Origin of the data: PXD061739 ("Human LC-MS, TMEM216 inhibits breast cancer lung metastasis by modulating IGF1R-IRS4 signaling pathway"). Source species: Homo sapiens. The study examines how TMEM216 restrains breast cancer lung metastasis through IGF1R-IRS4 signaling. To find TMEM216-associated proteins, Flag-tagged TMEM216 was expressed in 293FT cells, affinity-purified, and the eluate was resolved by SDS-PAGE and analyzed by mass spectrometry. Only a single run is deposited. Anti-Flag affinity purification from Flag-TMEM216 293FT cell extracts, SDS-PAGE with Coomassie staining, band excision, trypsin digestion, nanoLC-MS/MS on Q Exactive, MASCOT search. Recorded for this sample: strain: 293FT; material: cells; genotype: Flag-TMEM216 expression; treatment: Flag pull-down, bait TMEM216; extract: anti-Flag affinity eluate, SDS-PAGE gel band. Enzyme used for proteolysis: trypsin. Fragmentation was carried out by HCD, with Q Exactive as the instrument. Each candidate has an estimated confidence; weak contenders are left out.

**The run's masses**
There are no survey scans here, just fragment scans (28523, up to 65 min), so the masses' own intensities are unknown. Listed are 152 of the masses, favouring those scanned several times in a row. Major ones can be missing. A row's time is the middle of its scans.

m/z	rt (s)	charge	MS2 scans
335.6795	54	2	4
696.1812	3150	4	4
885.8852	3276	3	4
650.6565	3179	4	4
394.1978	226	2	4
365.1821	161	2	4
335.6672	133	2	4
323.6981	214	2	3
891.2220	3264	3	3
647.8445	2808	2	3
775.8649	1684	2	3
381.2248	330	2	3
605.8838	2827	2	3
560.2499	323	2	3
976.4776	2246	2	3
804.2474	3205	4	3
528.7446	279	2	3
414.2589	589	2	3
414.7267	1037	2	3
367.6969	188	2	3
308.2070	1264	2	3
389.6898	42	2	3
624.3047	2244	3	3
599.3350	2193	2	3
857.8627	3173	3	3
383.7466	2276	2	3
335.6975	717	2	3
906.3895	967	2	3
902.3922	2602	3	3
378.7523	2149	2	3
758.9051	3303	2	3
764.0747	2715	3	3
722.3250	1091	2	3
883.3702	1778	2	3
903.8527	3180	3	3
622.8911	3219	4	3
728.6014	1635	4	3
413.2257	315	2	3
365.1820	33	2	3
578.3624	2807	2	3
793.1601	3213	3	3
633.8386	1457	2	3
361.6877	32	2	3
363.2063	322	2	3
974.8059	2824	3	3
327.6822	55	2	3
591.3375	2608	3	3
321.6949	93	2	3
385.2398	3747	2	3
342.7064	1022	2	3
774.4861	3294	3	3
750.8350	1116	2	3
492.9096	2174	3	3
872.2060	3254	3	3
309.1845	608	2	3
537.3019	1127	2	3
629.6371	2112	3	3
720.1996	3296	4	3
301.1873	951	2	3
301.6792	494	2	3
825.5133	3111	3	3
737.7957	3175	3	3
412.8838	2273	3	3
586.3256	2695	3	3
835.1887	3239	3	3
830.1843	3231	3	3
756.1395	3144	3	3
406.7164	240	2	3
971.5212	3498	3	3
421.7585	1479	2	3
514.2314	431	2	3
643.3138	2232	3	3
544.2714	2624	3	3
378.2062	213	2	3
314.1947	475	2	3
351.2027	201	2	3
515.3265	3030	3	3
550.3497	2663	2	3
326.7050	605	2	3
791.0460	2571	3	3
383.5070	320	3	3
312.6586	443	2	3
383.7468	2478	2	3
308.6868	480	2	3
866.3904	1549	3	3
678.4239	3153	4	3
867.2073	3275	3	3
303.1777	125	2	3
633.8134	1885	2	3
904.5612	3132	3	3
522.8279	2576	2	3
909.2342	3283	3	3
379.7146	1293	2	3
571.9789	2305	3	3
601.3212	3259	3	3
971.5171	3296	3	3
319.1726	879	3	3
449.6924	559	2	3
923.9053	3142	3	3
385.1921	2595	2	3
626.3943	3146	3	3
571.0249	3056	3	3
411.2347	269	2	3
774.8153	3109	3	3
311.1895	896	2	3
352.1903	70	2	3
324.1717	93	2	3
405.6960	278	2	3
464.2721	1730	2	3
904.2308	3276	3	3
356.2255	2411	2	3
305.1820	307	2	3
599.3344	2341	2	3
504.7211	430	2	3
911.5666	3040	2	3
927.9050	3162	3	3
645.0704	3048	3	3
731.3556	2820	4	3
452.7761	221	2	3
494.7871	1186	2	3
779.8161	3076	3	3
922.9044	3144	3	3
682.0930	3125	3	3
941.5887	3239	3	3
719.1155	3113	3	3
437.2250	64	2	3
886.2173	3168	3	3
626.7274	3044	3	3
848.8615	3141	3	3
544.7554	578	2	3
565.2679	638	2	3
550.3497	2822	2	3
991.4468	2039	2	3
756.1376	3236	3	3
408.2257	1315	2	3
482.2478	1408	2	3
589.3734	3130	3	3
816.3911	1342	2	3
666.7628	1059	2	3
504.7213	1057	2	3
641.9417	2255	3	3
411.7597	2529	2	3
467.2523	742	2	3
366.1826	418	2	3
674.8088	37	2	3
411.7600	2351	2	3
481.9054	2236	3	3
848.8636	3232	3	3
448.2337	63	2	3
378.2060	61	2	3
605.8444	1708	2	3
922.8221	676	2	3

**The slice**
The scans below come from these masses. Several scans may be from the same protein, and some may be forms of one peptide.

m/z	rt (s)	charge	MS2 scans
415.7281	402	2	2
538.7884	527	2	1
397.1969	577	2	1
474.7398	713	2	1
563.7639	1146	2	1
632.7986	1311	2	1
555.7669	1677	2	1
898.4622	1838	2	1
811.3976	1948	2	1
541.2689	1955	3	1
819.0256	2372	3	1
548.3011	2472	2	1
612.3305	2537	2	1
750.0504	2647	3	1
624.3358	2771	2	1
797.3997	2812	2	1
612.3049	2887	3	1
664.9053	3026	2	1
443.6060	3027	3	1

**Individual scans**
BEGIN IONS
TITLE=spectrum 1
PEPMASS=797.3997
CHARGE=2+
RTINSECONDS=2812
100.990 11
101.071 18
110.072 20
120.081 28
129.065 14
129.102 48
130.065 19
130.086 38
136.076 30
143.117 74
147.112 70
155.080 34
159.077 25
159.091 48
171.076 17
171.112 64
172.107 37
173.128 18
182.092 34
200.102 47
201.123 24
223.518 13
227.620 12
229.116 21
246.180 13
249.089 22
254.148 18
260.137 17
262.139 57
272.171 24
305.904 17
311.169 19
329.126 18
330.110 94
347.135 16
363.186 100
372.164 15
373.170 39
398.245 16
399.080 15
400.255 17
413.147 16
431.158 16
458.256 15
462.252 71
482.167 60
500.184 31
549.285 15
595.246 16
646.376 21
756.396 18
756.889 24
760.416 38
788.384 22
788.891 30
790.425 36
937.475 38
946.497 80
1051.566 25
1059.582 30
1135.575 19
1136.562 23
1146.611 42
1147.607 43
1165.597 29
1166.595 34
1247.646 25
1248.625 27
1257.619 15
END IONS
Labelled peaks: {"y1": 147.112, "y2": 262.139, "y3": 363.186, "y4": 462.252, "y6": 646.376, "y7": 760.416, "y8": 946.497, "y9": 1059.582, "y10": 1146.611, "y11": 1247.646, "b2": 200.102, "b3": 347.135, "y1-H2O": 129.102, "y1-NH3": 130.086, "b2-H2O": 182.092, "b3-H2O": 329.126, "b3-NH3": 330.110, "b4-NH3": 431.158, "a1": 101.071, "a2": 172.107, "prec-H2O++": 788.384, "prec-NH3++": 788.891, "internal SI-CO": 173.128, "internal SI": 201.123, "internal M(ox)T": 249.089, "internal WNA": 372.164, "imm(W)": 159.091, "y10 13C": 1147.607}
Best hit: QAM(ox)TSIWNALVTDK, 0.99

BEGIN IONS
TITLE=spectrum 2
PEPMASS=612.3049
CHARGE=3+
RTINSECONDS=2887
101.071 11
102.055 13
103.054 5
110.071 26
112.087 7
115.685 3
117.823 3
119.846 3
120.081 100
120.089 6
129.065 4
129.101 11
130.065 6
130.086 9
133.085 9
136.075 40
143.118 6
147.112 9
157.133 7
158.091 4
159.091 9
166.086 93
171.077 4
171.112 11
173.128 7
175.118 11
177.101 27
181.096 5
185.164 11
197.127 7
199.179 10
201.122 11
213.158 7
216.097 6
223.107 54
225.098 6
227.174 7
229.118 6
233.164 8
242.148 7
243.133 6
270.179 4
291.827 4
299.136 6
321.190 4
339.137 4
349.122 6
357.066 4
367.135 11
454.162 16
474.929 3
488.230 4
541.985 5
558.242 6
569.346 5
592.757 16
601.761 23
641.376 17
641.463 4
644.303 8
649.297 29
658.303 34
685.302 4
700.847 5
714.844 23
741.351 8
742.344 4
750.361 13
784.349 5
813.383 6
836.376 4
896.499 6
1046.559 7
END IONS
Labelled peaks: {"y1": 166.086, "y2": 223.107, "b3": 367.135, "b4": 454.162, "b10++": 558.242, "b11++": 601.761, "b12++": 658.303, "b13++": 714.844, "b14++": 750.361, "y9-H2O": 896.499, "b3-H2O": 349.122, "b11-H2O++": 592.757, "b12-H2O++": 649.297, "b14-H2O++": 741.351, "a3": 339.137, "internal LG-CO": 143.118, "internal LG": 171.112, "internal SL-CO": 173.128, "internal LL-CO": 199.179, "internal SL": 201.122, "internal HS": 225.098, "internal LL": 227.174, "internal IQ": 242.148, "internal EI": 243.133, "imm(Q)": 101.071, "imm(E)": 102.055, "imm(H)": 110.071, "imm(F)": 120.081}
Best hit: DNHSPEIQHGSLLALGF, 0.99

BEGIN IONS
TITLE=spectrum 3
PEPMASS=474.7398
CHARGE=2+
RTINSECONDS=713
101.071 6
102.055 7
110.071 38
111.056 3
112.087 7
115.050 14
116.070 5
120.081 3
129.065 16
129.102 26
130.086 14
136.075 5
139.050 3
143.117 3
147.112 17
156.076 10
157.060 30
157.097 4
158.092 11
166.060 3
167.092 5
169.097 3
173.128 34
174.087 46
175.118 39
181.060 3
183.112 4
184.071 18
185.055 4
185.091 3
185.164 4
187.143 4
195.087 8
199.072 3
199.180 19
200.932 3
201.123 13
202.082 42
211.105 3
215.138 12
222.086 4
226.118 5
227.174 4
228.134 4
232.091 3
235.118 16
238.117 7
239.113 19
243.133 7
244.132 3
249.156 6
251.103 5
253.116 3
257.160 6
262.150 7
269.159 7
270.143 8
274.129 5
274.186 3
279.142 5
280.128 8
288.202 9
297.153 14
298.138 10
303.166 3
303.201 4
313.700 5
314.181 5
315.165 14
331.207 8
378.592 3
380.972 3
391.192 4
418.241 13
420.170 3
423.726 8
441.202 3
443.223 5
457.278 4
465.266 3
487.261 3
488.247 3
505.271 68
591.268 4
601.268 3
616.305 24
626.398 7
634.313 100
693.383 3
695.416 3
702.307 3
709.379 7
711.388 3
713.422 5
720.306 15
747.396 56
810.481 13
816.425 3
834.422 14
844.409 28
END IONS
Labelled peaks: {"y1": 175.118, "y2": 274.186, "y3": 331.207, "y4": 418.241, "y5": 505.271, "y6": 634.313, "y7": 747.396, "y8": 834.422, "b2": 202.082, "b3": 315.165, "y1-NH3": 158.092, "y2-NH3": 257.160, "y3-NH3": 314.181, "y5-H2O": 487.261, "y5-NH3": 488.247, "y5-H2O++": 244.132, "y6-H2O": 616.305, "y8-H2O": 816.425, "b2-H2O": 184.071, "b2-NH3": 185.055, "b3-H2O": 297.153, "b3-NH3": 298.138, "a2": 174.087, "internal GV-CO": 129.102, "internal GV": 157.097, "internal SL-CO": 173.128, "internal SL-H2O": 183.112, "internal SL": 201.123, "internal LE-CO": 215.138, "internal SSG": 232.091, "internal LE": 243.133, "imm(E)": 102.055, "imm(R-NH3)": 112.087}
Best hit: NSLESSGVR, 0.99

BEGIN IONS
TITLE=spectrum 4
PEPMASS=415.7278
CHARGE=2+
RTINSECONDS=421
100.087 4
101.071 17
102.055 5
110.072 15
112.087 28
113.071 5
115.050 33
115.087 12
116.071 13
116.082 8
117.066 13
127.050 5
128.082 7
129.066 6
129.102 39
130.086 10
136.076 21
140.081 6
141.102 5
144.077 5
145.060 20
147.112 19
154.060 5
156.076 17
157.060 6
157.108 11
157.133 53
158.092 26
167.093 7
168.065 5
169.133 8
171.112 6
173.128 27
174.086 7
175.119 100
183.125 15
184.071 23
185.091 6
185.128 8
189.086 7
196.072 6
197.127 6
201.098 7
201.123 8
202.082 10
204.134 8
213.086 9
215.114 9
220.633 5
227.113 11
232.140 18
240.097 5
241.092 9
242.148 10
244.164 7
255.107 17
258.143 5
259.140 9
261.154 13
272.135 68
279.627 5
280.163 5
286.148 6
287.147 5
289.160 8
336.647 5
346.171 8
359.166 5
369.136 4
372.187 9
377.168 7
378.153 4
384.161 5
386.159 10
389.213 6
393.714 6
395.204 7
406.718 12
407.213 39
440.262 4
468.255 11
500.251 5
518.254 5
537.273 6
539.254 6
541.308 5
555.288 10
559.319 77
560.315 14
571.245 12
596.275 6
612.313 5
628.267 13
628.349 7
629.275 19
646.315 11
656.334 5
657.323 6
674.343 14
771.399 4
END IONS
Labelled peaks: {"y1": 175.119, "y5": 559.319, "y5++": 280.163, "y6": 674.343, "b2": 272.135, "b4": 468.255, "b5": 555.288, "b6": 656.334, "y1-H2O": 157.108, "y1-NH3": 158.092, "y2-NH3": 259.140, "y3-NH3": 346.171, "y5-H2O": 541.308, "y6-NH3": 657.323, "b2-NH3": 255.107, "b5-H2O": 537.273, "a4": 440.262, "prec-H2O++": 406.718, "prec-NH3++": 407.213, "imm(R-NH3)": 112.087}
Best hit: RDPVSTR, 0.99

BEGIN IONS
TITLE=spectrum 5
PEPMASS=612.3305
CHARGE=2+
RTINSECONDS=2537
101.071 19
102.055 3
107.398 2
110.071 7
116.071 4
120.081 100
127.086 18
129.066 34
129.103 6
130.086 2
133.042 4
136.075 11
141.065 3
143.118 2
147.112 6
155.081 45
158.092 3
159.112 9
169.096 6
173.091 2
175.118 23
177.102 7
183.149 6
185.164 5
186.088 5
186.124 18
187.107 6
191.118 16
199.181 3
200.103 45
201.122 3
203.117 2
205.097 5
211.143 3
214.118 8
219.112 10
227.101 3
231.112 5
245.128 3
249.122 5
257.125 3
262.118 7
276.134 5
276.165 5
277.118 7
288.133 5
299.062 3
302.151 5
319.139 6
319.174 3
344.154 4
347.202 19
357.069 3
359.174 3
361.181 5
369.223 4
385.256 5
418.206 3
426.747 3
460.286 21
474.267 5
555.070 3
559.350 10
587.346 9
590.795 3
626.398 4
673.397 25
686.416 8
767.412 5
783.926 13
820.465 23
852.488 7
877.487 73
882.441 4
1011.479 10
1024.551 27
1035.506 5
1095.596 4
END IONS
Labelled peaks: {"y1": 175.118, "y2": 276.165, "y3": 347.202, "y4": 460.286, "y5": 559.350, "y6": 673.397, "y7": 820.465, "y8": 877.487, "y9": 1024.551, "y10": 1095.596, "b2": 129.066, "b3": 200.103, "y1-NH3": 158.092, "a2": 101.071, "internal AT": 173.091, "internal FG-CO": 177.102, "internal NV-CO": 186.124, "internal AF-CO": 191.118, "internal FG": 205.097, "internal NV": 214.118, "internal AF": 219.112, "internal FN": 262.118, "internal AFG": 276.134, "internal GFN": 319.139, "internal GFNV": 418.206, "imm(F)": 120.081}
Best hit: GAAFGFNVIATR, 0.99
Probable second peptide in the scan: GPLPLRDDNGIVLLGER/3 at m/z 612.01, with b2 155.081, y3 361.181, y4 474.267, y5 587.346, y6 686.416

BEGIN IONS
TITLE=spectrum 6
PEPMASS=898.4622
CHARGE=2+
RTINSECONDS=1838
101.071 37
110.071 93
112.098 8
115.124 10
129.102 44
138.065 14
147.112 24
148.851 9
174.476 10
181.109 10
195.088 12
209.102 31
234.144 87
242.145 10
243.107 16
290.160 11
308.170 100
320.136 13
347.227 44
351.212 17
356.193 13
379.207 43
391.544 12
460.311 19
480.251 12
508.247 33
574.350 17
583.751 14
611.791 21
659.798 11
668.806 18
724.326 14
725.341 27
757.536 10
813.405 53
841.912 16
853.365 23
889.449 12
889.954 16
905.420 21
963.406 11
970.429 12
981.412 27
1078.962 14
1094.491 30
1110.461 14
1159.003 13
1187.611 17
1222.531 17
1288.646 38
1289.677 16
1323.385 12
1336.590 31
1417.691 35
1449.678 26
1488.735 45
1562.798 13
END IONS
Labelled peaks: {"y1": 147.112, "y2": 234.144, "y3": 347.227, "y4": 460.311, "y5": 574.350, "y10": 1187.611, "y11": 1288.646, "y12": 1417.691, "y13": 1488.735, "y14++": 813.405, "y15++": 841.912, "b3": 308.170, "b4": 379.207, "b5": 508.247, "b7": 724.326, "b8": 853.365, "b9": 981.412, "b10": 1094.491, "b11++": 611.791, "b12": 1336.590, "b12++": 668.806, "b13": 1449.678, "b13++": 725.341, "b14": 1562.798, "y1-H2O": 129.102, "b3-H2O": 290.160, "b9-H2O": 963.406, "b12-H2O++": 659.798, "a4": 351.212, "a5": 480.251, "prec-H2O++": 889.449, "prec-NH3++": 889.954, "internal HA-CO": 181.109, "internal GH": 195.088, "internal HA": 209.102, "internal QN": 243.107, "internal LQN": 356.193, "imm(Q)": 101.071, "imm(H)": 110.071}
Best hit: LGHAETDEQLQNIISK, 0.99

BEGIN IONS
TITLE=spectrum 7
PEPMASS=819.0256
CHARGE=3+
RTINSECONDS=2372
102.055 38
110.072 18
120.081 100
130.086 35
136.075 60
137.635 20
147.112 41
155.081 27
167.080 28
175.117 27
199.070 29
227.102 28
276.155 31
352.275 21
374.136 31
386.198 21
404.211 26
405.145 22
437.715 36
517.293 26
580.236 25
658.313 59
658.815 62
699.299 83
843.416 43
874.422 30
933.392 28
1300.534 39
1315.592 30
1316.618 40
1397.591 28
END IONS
Labelled peaks: {"y1": 147.112, "y2": 276.155, "y3": 404.211, "y4": 517.293, "y6": 843.416, "y10++": 658.313, "y1-NH3": 130.086, "y3-H2O": 386.198, "b2-H2O": 199.070, "a1": 102.055, "internal PE": 227.102, "internal PEM(ox)": 374.136, "internal EQM(ox)": 405.145, "imm(F)": 120.081, "imm(Y)": 136.075, "y10++ 13C": 658.815}
Best hit: ESTSEQM(ox)PSFPEM(ox)VYYIQEK, 0.90

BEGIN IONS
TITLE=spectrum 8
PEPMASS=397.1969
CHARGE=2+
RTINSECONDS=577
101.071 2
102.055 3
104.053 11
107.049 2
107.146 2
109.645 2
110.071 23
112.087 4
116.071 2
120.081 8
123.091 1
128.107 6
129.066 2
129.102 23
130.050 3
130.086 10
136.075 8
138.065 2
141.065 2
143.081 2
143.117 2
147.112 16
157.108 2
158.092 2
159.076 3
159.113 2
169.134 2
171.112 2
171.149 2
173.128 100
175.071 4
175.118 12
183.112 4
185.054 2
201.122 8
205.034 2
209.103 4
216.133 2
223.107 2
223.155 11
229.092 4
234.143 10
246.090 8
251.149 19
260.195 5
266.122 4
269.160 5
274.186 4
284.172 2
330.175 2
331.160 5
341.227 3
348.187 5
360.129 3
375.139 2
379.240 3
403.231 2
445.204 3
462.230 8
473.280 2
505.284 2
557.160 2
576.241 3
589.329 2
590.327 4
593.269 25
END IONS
Labelled peaks: {"y1": 147.112, "y2": 234.143, "y3": 348.187, "y4": 462.230, "y5": 593.269, "b2": 201.122, "y1-H2O": 129.102, "y1-NH3": 130.086, "y2-H2O": 216.133, "y3-H2O": 330.175, "y3-NH3": 331.160, "y4-NH3": 445.204, "y4-NH3++": 223.107, "y5-NH3": 576.241, "b2-H2O": 183.112, "a2": 173.128, "internal NN": 229.092, "internal MN": 246.090, "internal MNN": 360.129, "imm(M)": 104.053}
Best hit: SLMNNSK, 0.98

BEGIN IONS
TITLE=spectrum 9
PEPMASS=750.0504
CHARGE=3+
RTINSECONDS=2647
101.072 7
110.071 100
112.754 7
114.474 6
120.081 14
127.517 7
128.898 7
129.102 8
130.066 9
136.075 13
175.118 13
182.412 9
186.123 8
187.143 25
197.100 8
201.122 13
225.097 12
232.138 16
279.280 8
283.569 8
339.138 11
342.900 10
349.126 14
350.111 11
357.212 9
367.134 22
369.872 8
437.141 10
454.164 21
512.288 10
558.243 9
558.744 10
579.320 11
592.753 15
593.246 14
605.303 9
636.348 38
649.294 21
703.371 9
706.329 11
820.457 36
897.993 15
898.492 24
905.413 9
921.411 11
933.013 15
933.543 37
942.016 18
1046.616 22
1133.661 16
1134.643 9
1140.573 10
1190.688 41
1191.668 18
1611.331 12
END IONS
Against scan 2, the neutral mass is about 413.24 Da heavier. Shared peaks include that scan's b3, b4 and b10++. Shifted by that mass: scan 2's y1 to 579.320 (y5 here), y2 to 636.348 (y6 here).
Labelled peaks: {"y1": 175.118, "y2": 232.138, "y5": 579.320, "y6": 636.348, "y8": 820.457, "y9": 933.543, "y10": 1046.616, "y11": 1133.661, "y12": 1190.688, "y17++": 897.993, "b3": 367.134, "b4": 454.164, "b8": 921.411, "b10++": 558.243, "b3-H2O": 349.126, "b3-NH3": 350.111, "b4-NH3": 437.141, "b11-H2O++": 592.753, "b11-NH3++": 593.246, "b12-H2O++": 649.294, "b13-NH3++": 706.329, "a3": 339.138, "internal HS-CO": 197.100, "internal SL": 201.122, "internal HS": 225.097, "internal PEIQH": 605.303, "imm(Q)": 101.072, "imm(H)": 110.071, "imm(F)": 120.081, "b10++ 13C": 558.744, "y17++ 13C": 898.492}
Best hit: DNHSPEIQHGSLLALGFTVGR, 0.99

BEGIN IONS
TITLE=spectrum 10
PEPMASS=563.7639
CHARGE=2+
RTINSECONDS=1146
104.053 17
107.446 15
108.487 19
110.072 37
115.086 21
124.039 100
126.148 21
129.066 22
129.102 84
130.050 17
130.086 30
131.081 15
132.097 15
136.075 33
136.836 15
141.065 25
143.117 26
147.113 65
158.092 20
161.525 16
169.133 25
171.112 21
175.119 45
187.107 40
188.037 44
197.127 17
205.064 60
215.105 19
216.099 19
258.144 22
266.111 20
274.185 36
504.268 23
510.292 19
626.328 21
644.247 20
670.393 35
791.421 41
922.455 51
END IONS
Labelled peaks: {"y1": 175.119, "y2": 274.185, "y4": 504.268, "y7": 791.421, "y8": 922.455, "b2": 205.064, "y1-NH3": 158.092, "b2-CH4SO": 141.065, "imm(M)": 104.053}
Best hit: GM(ox)MSTVTEVR, 0.99

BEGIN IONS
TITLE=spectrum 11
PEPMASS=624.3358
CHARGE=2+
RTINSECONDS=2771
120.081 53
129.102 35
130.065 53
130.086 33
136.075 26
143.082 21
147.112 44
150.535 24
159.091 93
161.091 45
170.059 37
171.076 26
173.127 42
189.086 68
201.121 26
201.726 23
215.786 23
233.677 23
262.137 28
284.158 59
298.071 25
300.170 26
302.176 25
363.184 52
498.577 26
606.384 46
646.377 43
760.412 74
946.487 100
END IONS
Compared with scan 1, this peptide measures about 346.13 Da lighter. Recurring here: scan 1's y1, y2, y3, y6, y7 and y8.
Labelled peaks: {"y1": 147.112, "y2": 262.137, "y3": 363.184, "y6": 646.377, "y7": 760.412, "y8": 946.487, "b2": 189.086, "b3": 302.176, "y1-H2O": 129.102, "y1-NH3": 130.086, "b2-H2O": 171.076, "b3-H2O": 284.158, "a2": 161.091, "internal SI-CO": 173.127, "internal SI": 201.121, "internal IW": 300.170, "imm(W)": 159.091}
Best hit: TSIWNALVTDK, 0.99

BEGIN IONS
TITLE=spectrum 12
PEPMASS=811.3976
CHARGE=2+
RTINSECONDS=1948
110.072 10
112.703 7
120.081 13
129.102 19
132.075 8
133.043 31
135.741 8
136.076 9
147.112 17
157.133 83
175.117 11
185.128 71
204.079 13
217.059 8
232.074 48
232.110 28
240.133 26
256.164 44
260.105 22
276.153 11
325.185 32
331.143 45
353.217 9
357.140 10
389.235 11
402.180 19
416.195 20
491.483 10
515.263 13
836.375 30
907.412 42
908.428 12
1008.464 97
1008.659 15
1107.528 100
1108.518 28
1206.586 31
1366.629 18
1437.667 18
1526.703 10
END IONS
Labelled peaks: {"y1": 147.112, "y2": 276.153, "y3": 389.235, "y7": 836.375, "y8": 907.412, "y9": 1008.464, "y10": 1107.528, "y11": 1206.586, "y12": 1366.629, "y13": 1437.667, "b2": 185.128, "b3": 256.164, "b4": 416.195, "b5": 515.263, "y1-H2O": 129.102, "a2": 157.133, "internal AC(cam)-CO": 204.079, "internal AC(cam)": 232.074, "internal C(cam)V-CO": 232.110, "internal C(cam)V": 260.105, "internal AC(cam)V": 331.143, "imm(C(cam))": 133.043}
Best hit: AIAC(cam)VVTAC(cam)SAELEK, 0.99

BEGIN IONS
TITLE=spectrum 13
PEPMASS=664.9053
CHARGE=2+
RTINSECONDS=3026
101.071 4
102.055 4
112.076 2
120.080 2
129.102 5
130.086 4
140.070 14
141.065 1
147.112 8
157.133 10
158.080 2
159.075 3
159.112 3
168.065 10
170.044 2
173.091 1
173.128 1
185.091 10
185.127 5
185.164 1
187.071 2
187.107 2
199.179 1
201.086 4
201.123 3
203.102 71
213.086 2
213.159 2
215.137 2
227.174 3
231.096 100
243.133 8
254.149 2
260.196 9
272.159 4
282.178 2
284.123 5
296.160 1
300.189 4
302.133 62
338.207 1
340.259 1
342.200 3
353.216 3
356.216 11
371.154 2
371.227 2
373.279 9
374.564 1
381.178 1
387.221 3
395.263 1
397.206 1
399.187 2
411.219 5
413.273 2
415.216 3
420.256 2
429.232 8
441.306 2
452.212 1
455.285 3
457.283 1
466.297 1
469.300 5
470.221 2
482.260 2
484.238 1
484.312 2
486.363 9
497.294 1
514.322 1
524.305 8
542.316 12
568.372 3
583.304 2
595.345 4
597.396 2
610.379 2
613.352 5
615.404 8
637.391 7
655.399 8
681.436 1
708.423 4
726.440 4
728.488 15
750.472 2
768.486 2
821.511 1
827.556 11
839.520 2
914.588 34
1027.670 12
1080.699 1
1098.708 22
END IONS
Labelled peaks: {"y1": 147.112, "y2": 260.196, "y3": 373.279, "y4": 486.363, "y5": 615.404, "y6": 728.488, "y7": 827.556, "y8": 914.588, "y9": 1027.670, "y10": 1098.708, "b2": 231.096, "b3": 302.133, "b4": 415.216, "y1-H2O": 129.102, "y1-NH3": 130.086, "y5-H2O": 597.396, "y10-H2O": 1080.699, "b2-H2O": 213.086, "b3-H2O": 284.123, "b4-H2O": 397.206, "b5-H2O": 484.238, "b6-H2O": 583.304, "a2": 203.102, "a4": 387.221, "internal AL-CO": 157.133, "internal SV-CO": 159.112, "internal EA-CO": 173.091, "internal LS-CO": 173.128, "internal AL": 185.127, "internal VI-CO": 185.164, "internal SV": 187.107, "internal LL-CO": 199.179, "internal EA": 201.086, "internal LS": 201.123, "internal VI": 213.159, "internal IE-CO": 215.137, "internal LL": 227.174, "internal IE": 243.133, "internal ALS-H2O": 254.149, "internal ALS": 272.159, "internal LSV-H2O": 282.178, "internal LSV": 300.189, "internal IEL-H2O": 338.207, "internal LLL": 340.259, "internal VIE": 342.200, "internal IEL": 356.216, "internal ALSV": 371.227, "internal LSVI": 413.273, "internal SVIE": 429.232, "internal VIEL": 455.285, "internal IELL": 469.300, "imm(E)": 102.055}
Best hit: TEALSVIELLLK, 0.99

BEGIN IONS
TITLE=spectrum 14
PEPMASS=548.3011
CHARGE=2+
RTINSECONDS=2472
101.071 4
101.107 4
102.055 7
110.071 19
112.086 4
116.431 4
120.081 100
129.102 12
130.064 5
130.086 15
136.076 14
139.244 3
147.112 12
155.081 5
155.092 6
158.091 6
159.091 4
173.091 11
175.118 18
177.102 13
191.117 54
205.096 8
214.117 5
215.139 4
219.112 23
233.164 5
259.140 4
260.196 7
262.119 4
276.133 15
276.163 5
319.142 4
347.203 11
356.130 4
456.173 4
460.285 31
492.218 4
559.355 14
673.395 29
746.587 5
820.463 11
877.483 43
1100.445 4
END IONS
Compared with scan 5, the neutral mass is about 128.06 Da lighter. The peaks in common include that scan's y1, y2, y3, y4, y5, y6, y7 and y8.
Labelled peaks: {"y1": 175.118, "y2": 276.163, "y3": 347.203, "y4": 460.285, "y5": 559.355, "y6": 673.395, "y7": 820.463, "y8": 877.483, "b2": 219.112, "b3": 276.133, "y1-NH3": 158.091, "y2-NH3": 259.140, "a2": 191.117, "internal AT-H2O": 155.081, "internal AT": 173.091, "internal FG-CO": 177.102, "internal FG": 205.096, "internal NV": 214.117, "internal FN": 262.119, "imm(R-NH3)": 112.086, "imm(F)": 120.081}
Best hit: AFGFNVIATR, 0.99

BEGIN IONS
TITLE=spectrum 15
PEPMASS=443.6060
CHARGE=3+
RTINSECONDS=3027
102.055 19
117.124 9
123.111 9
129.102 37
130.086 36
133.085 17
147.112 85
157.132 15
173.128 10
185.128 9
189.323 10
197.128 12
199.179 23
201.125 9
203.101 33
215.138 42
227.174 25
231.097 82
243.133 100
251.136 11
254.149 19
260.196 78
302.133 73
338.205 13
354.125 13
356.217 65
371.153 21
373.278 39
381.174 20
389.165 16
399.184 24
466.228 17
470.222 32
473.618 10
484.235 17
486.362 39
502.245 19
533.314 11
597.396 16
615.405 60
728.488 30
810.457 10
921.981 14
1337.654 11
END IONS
The same neutral mass as scan 13, at another charge and at about the same time. Shared peaks include that scan's b2, b3, y1, y2, y3, y4, y5 and y6.
Labelled peaks: {"y1": 147.112, "y2": 260.196, "y3": 373.278, "y4": 486.362, "y5": 615.405, "y6": 728.488, "b2": 231.097, "b3": 302.133, "b5": 502.245, "y1-H2O": 129.102, "y1-NH3": 130.086, "y5-H2O": 597.396, "b5-H2O": 484.235, "a2": 203.101, "internal AL-CO": 157.132, "internal AL": 185.128, "internal LL-CO": 199.179, "internal IE-CO": 215.138, "internal LL": 227.174, "internal IE": 243.133, "internal IEL-H2O": 338.205, "internal IEL": 356.217, "imm(E)": 102.055}
Best hit: TEALSVIELLLK, 0.95

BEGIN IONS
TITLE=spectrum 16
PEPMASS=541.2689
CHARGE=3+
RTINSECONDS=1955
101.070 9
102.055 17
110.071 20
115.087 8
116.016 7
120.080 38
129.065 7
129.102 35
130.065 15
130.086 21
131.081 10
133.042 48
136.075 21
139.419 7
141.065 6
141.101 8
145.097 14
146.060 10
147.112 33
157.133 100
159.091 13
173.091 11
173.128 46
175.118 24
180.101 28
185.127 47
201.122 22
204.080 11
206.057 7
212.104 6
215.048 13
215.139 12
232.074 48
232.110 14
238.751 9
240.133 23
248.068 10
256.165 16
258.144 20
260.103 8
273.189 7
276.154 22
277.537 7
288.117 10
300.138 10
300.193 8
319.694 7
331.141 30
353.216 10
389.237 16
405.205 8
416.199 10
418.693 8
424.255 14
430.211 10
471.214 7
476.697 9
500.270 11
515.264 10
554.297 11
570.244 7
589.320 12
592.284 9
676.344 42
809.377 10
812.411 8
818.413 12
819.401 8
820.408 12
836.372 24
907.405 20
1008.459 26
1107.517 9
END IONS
The same neutral mass as scan 12, in a different charge state and at about the same time. Shared peaks include scan 12's b5, y1, y2, y3, y7, y8, y9 and y10.
Labelled peaks: {"y1": 147.112, "y2": 276.154, "y3": 389.237, "y5": 589.320, "y6": 676.344, "y7": 836.372, "y7++": 418.693, "y8": 907.405, "y9": 1008.459, "y10": 1107.517, "b2": 185.127, "b3": 256.165, "b4": 416.199, "b5": 515.264, "y1-H2O": 129.102, "y1-NH3": 130.086, "y2-H2O": 258.144, "y4-H2O": 500.270, "a2": 157.133, "internal SAE": 288.117, "internal VVT": 300.193, "internal AC(cam)V": 331.141, "internal AC(cam)VV": 430.211, "imm(E)": 102.055, "imm(C(cam))": 133.042}
Best hit: AIAC(cam)VVTAC(cam)SAELEK, 0.99

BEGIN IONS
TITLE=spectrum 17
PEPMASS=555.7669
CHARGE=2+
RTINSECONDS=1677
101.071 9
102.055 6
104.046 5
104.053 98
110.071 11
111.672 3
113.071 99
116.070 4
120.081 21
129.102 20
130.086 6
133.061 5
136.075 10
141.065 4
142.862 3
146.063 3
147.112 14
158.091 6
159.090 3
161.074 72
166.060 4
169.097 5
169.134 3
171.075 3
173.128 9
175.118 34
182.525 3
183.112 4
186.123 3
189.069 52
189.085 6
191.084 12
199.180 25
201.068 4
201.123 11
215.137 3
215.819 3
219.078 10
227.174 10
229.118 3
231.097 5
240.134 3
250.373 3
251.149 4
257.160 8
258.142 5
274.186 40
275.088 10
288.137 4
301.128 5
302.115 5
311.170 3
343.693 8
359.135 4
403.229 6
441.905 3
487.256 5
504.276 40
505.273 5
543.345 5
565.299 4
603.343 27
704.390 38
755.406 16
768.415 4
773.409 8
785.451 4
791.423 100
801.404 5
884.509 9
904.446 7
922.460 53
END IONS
Relative to scan 10, the neutral mass is about 15.99 Da lighter. The peaks in common include scan 10's y1, y2, y4, y7 and y8. Moved by the same mass: scan 10's b2 to 189.069.
Labelled peaks: {"y1": 175.118, "y2": 274.186, "y3": 403.229, "y4": 504.276, "y5": 603.343, "y6": 704.390, "y7": 791.423, "y8": 922.460, "b2": 189.069, "y1-NH3": 158.091, "y2-NH3": 257.160, "y6-H2O++": 343.693, "y7-H2O": 773.409, "y8-H2O": 904.446, "a2": 161.074, "internal ST-H2O": 171.075, "internal TV-CO": 173.128, "internal TV-H2O": 183.112, "internal ST": 189.085, "internal MS-CO": 191.084, "internal MS-H2O": 201.068, "internal TV": 201.123, "internal MS": 219.078, "internal EV": 229.118, "internal TE": 231.097, "imm(E)": 102.055, "imm(M)": 104.053}
Best hit: GMMSTVTEVR, 0.99

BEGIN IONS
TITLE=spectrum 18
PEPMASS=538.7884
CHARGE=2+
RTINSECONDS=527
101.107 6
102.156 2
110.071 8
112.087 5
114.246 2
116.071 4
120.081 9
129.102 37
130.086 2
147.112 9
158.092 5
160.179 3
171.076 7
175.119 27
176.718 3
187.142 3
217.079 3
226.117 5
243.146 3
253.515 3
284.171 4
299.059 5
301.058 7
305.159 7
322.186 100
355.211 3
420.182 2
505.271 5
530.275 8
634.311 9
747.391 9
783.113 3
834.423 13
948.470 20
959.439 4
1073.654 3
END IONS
Relative to scan 3, the neutral mass is about 128.10 Da heavier. Shared peaks include scan 3's y1, y5, y6, y7 and y8.
Labelled peaks: {"y1": 175.119, "y5": 505.271, "y6": 634.311, "y7": 747.391, "y8": 834.423, "y9": 948.470, "b2": 243.146, "y1-NH3": 158.092, "b2-NH3": 226.117, "a1": 101.107, "prec-NH3++": 530.275, "imm(R-NH3)": 112.087}
Best hit: KNSLESSGVR, 0.99

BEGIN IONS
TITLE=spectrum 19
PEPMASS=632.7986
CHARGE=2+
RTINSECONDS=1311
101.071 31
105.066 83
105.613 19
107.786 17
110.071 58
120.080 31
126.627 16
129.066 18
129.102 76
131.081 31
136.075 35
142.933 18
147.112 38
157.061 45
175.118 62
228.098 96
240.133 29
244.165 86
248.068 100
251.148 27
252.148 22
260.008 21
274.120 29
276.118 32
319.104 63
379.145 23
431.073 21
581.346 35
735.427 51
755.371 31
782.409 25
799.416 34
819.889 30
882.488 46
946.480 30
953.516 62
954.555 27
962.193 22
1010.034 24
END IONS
Labelled peaks: {"y1": 175.118, "y5": 581.346, "y7": 799.416, "y8": 946.480, "b2": 248.068, "b3": 319.104, "y8-CH4SO": 882.488, "y9-CH4SO": 953.516, "imm(H)": 110.071, "imm(F)": 120.080}
Best hit: SC(cam)AFAM(ox)GHLVR, 0.99

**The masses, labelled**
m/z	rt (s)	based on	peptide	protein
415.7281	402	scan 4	RDPVSTR	ECPAS
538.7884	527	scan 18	KNSLESSGVR	ECPAS
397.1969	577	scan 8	SLMNNSK	ECPAS
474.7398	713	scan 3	NSLESSGVR	ECPAS
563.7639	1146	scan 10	GM(ox)MSTVTEVR	ECPAS
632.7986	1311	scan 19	SC(cam)AFAM(ox)GHLVR	ECPAS
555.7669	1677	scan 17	GMMSTVTEVR	ECPAS
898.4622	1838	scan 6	LGHAETDEQLQNIISK	ECPAS
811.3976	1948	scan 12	AIAC(cam)VVTAC(cam)SAELEK	ECPAS
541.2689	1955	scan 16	AIAC(cam)VVTAC(cam)SAELEK	ECPAS
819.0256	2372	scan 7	ESTSEQM(ox)PSFPEM(ox)VYYIQEK	ECPAS
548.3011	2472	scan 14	AFGFNVIATR	ECPAS
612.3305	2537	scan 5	GAAFGFNVIATR	ECPAS
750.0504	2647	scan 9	DNHSPEIQHGSLLALGFTVGR	ECPAS
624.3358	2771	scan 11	TSIWNALVTDK	ECPAS
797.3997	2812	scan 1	QAM(ox)TSIWNALVTDK	ECPAS
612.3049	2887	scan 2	DNHSPEIQHGSLLALGF	ECPAS
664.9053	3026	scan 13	TEALSVIELLLK	ECPAS
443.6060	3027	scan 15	TEALSVIELLLK	ECPAS

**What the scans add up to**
- Scans 1, 2, 3, 4, 5, 6, 7, 8, 9, 10, 11, 12, 13, 14, 15, 16, 17, 18 and 19: 16 peptides of Proteasome adapter and scaffold protein ECM29 (ECPAS, Q5VYK3). These scans cover residues 23-38, 326-332, 548-567, 700-706, 742-762, 1100-1111, 1140-1153, 1262-1271, 1419-1429, 1591-1605, 1664-1673 and 1785-1796 of its 1845 residues.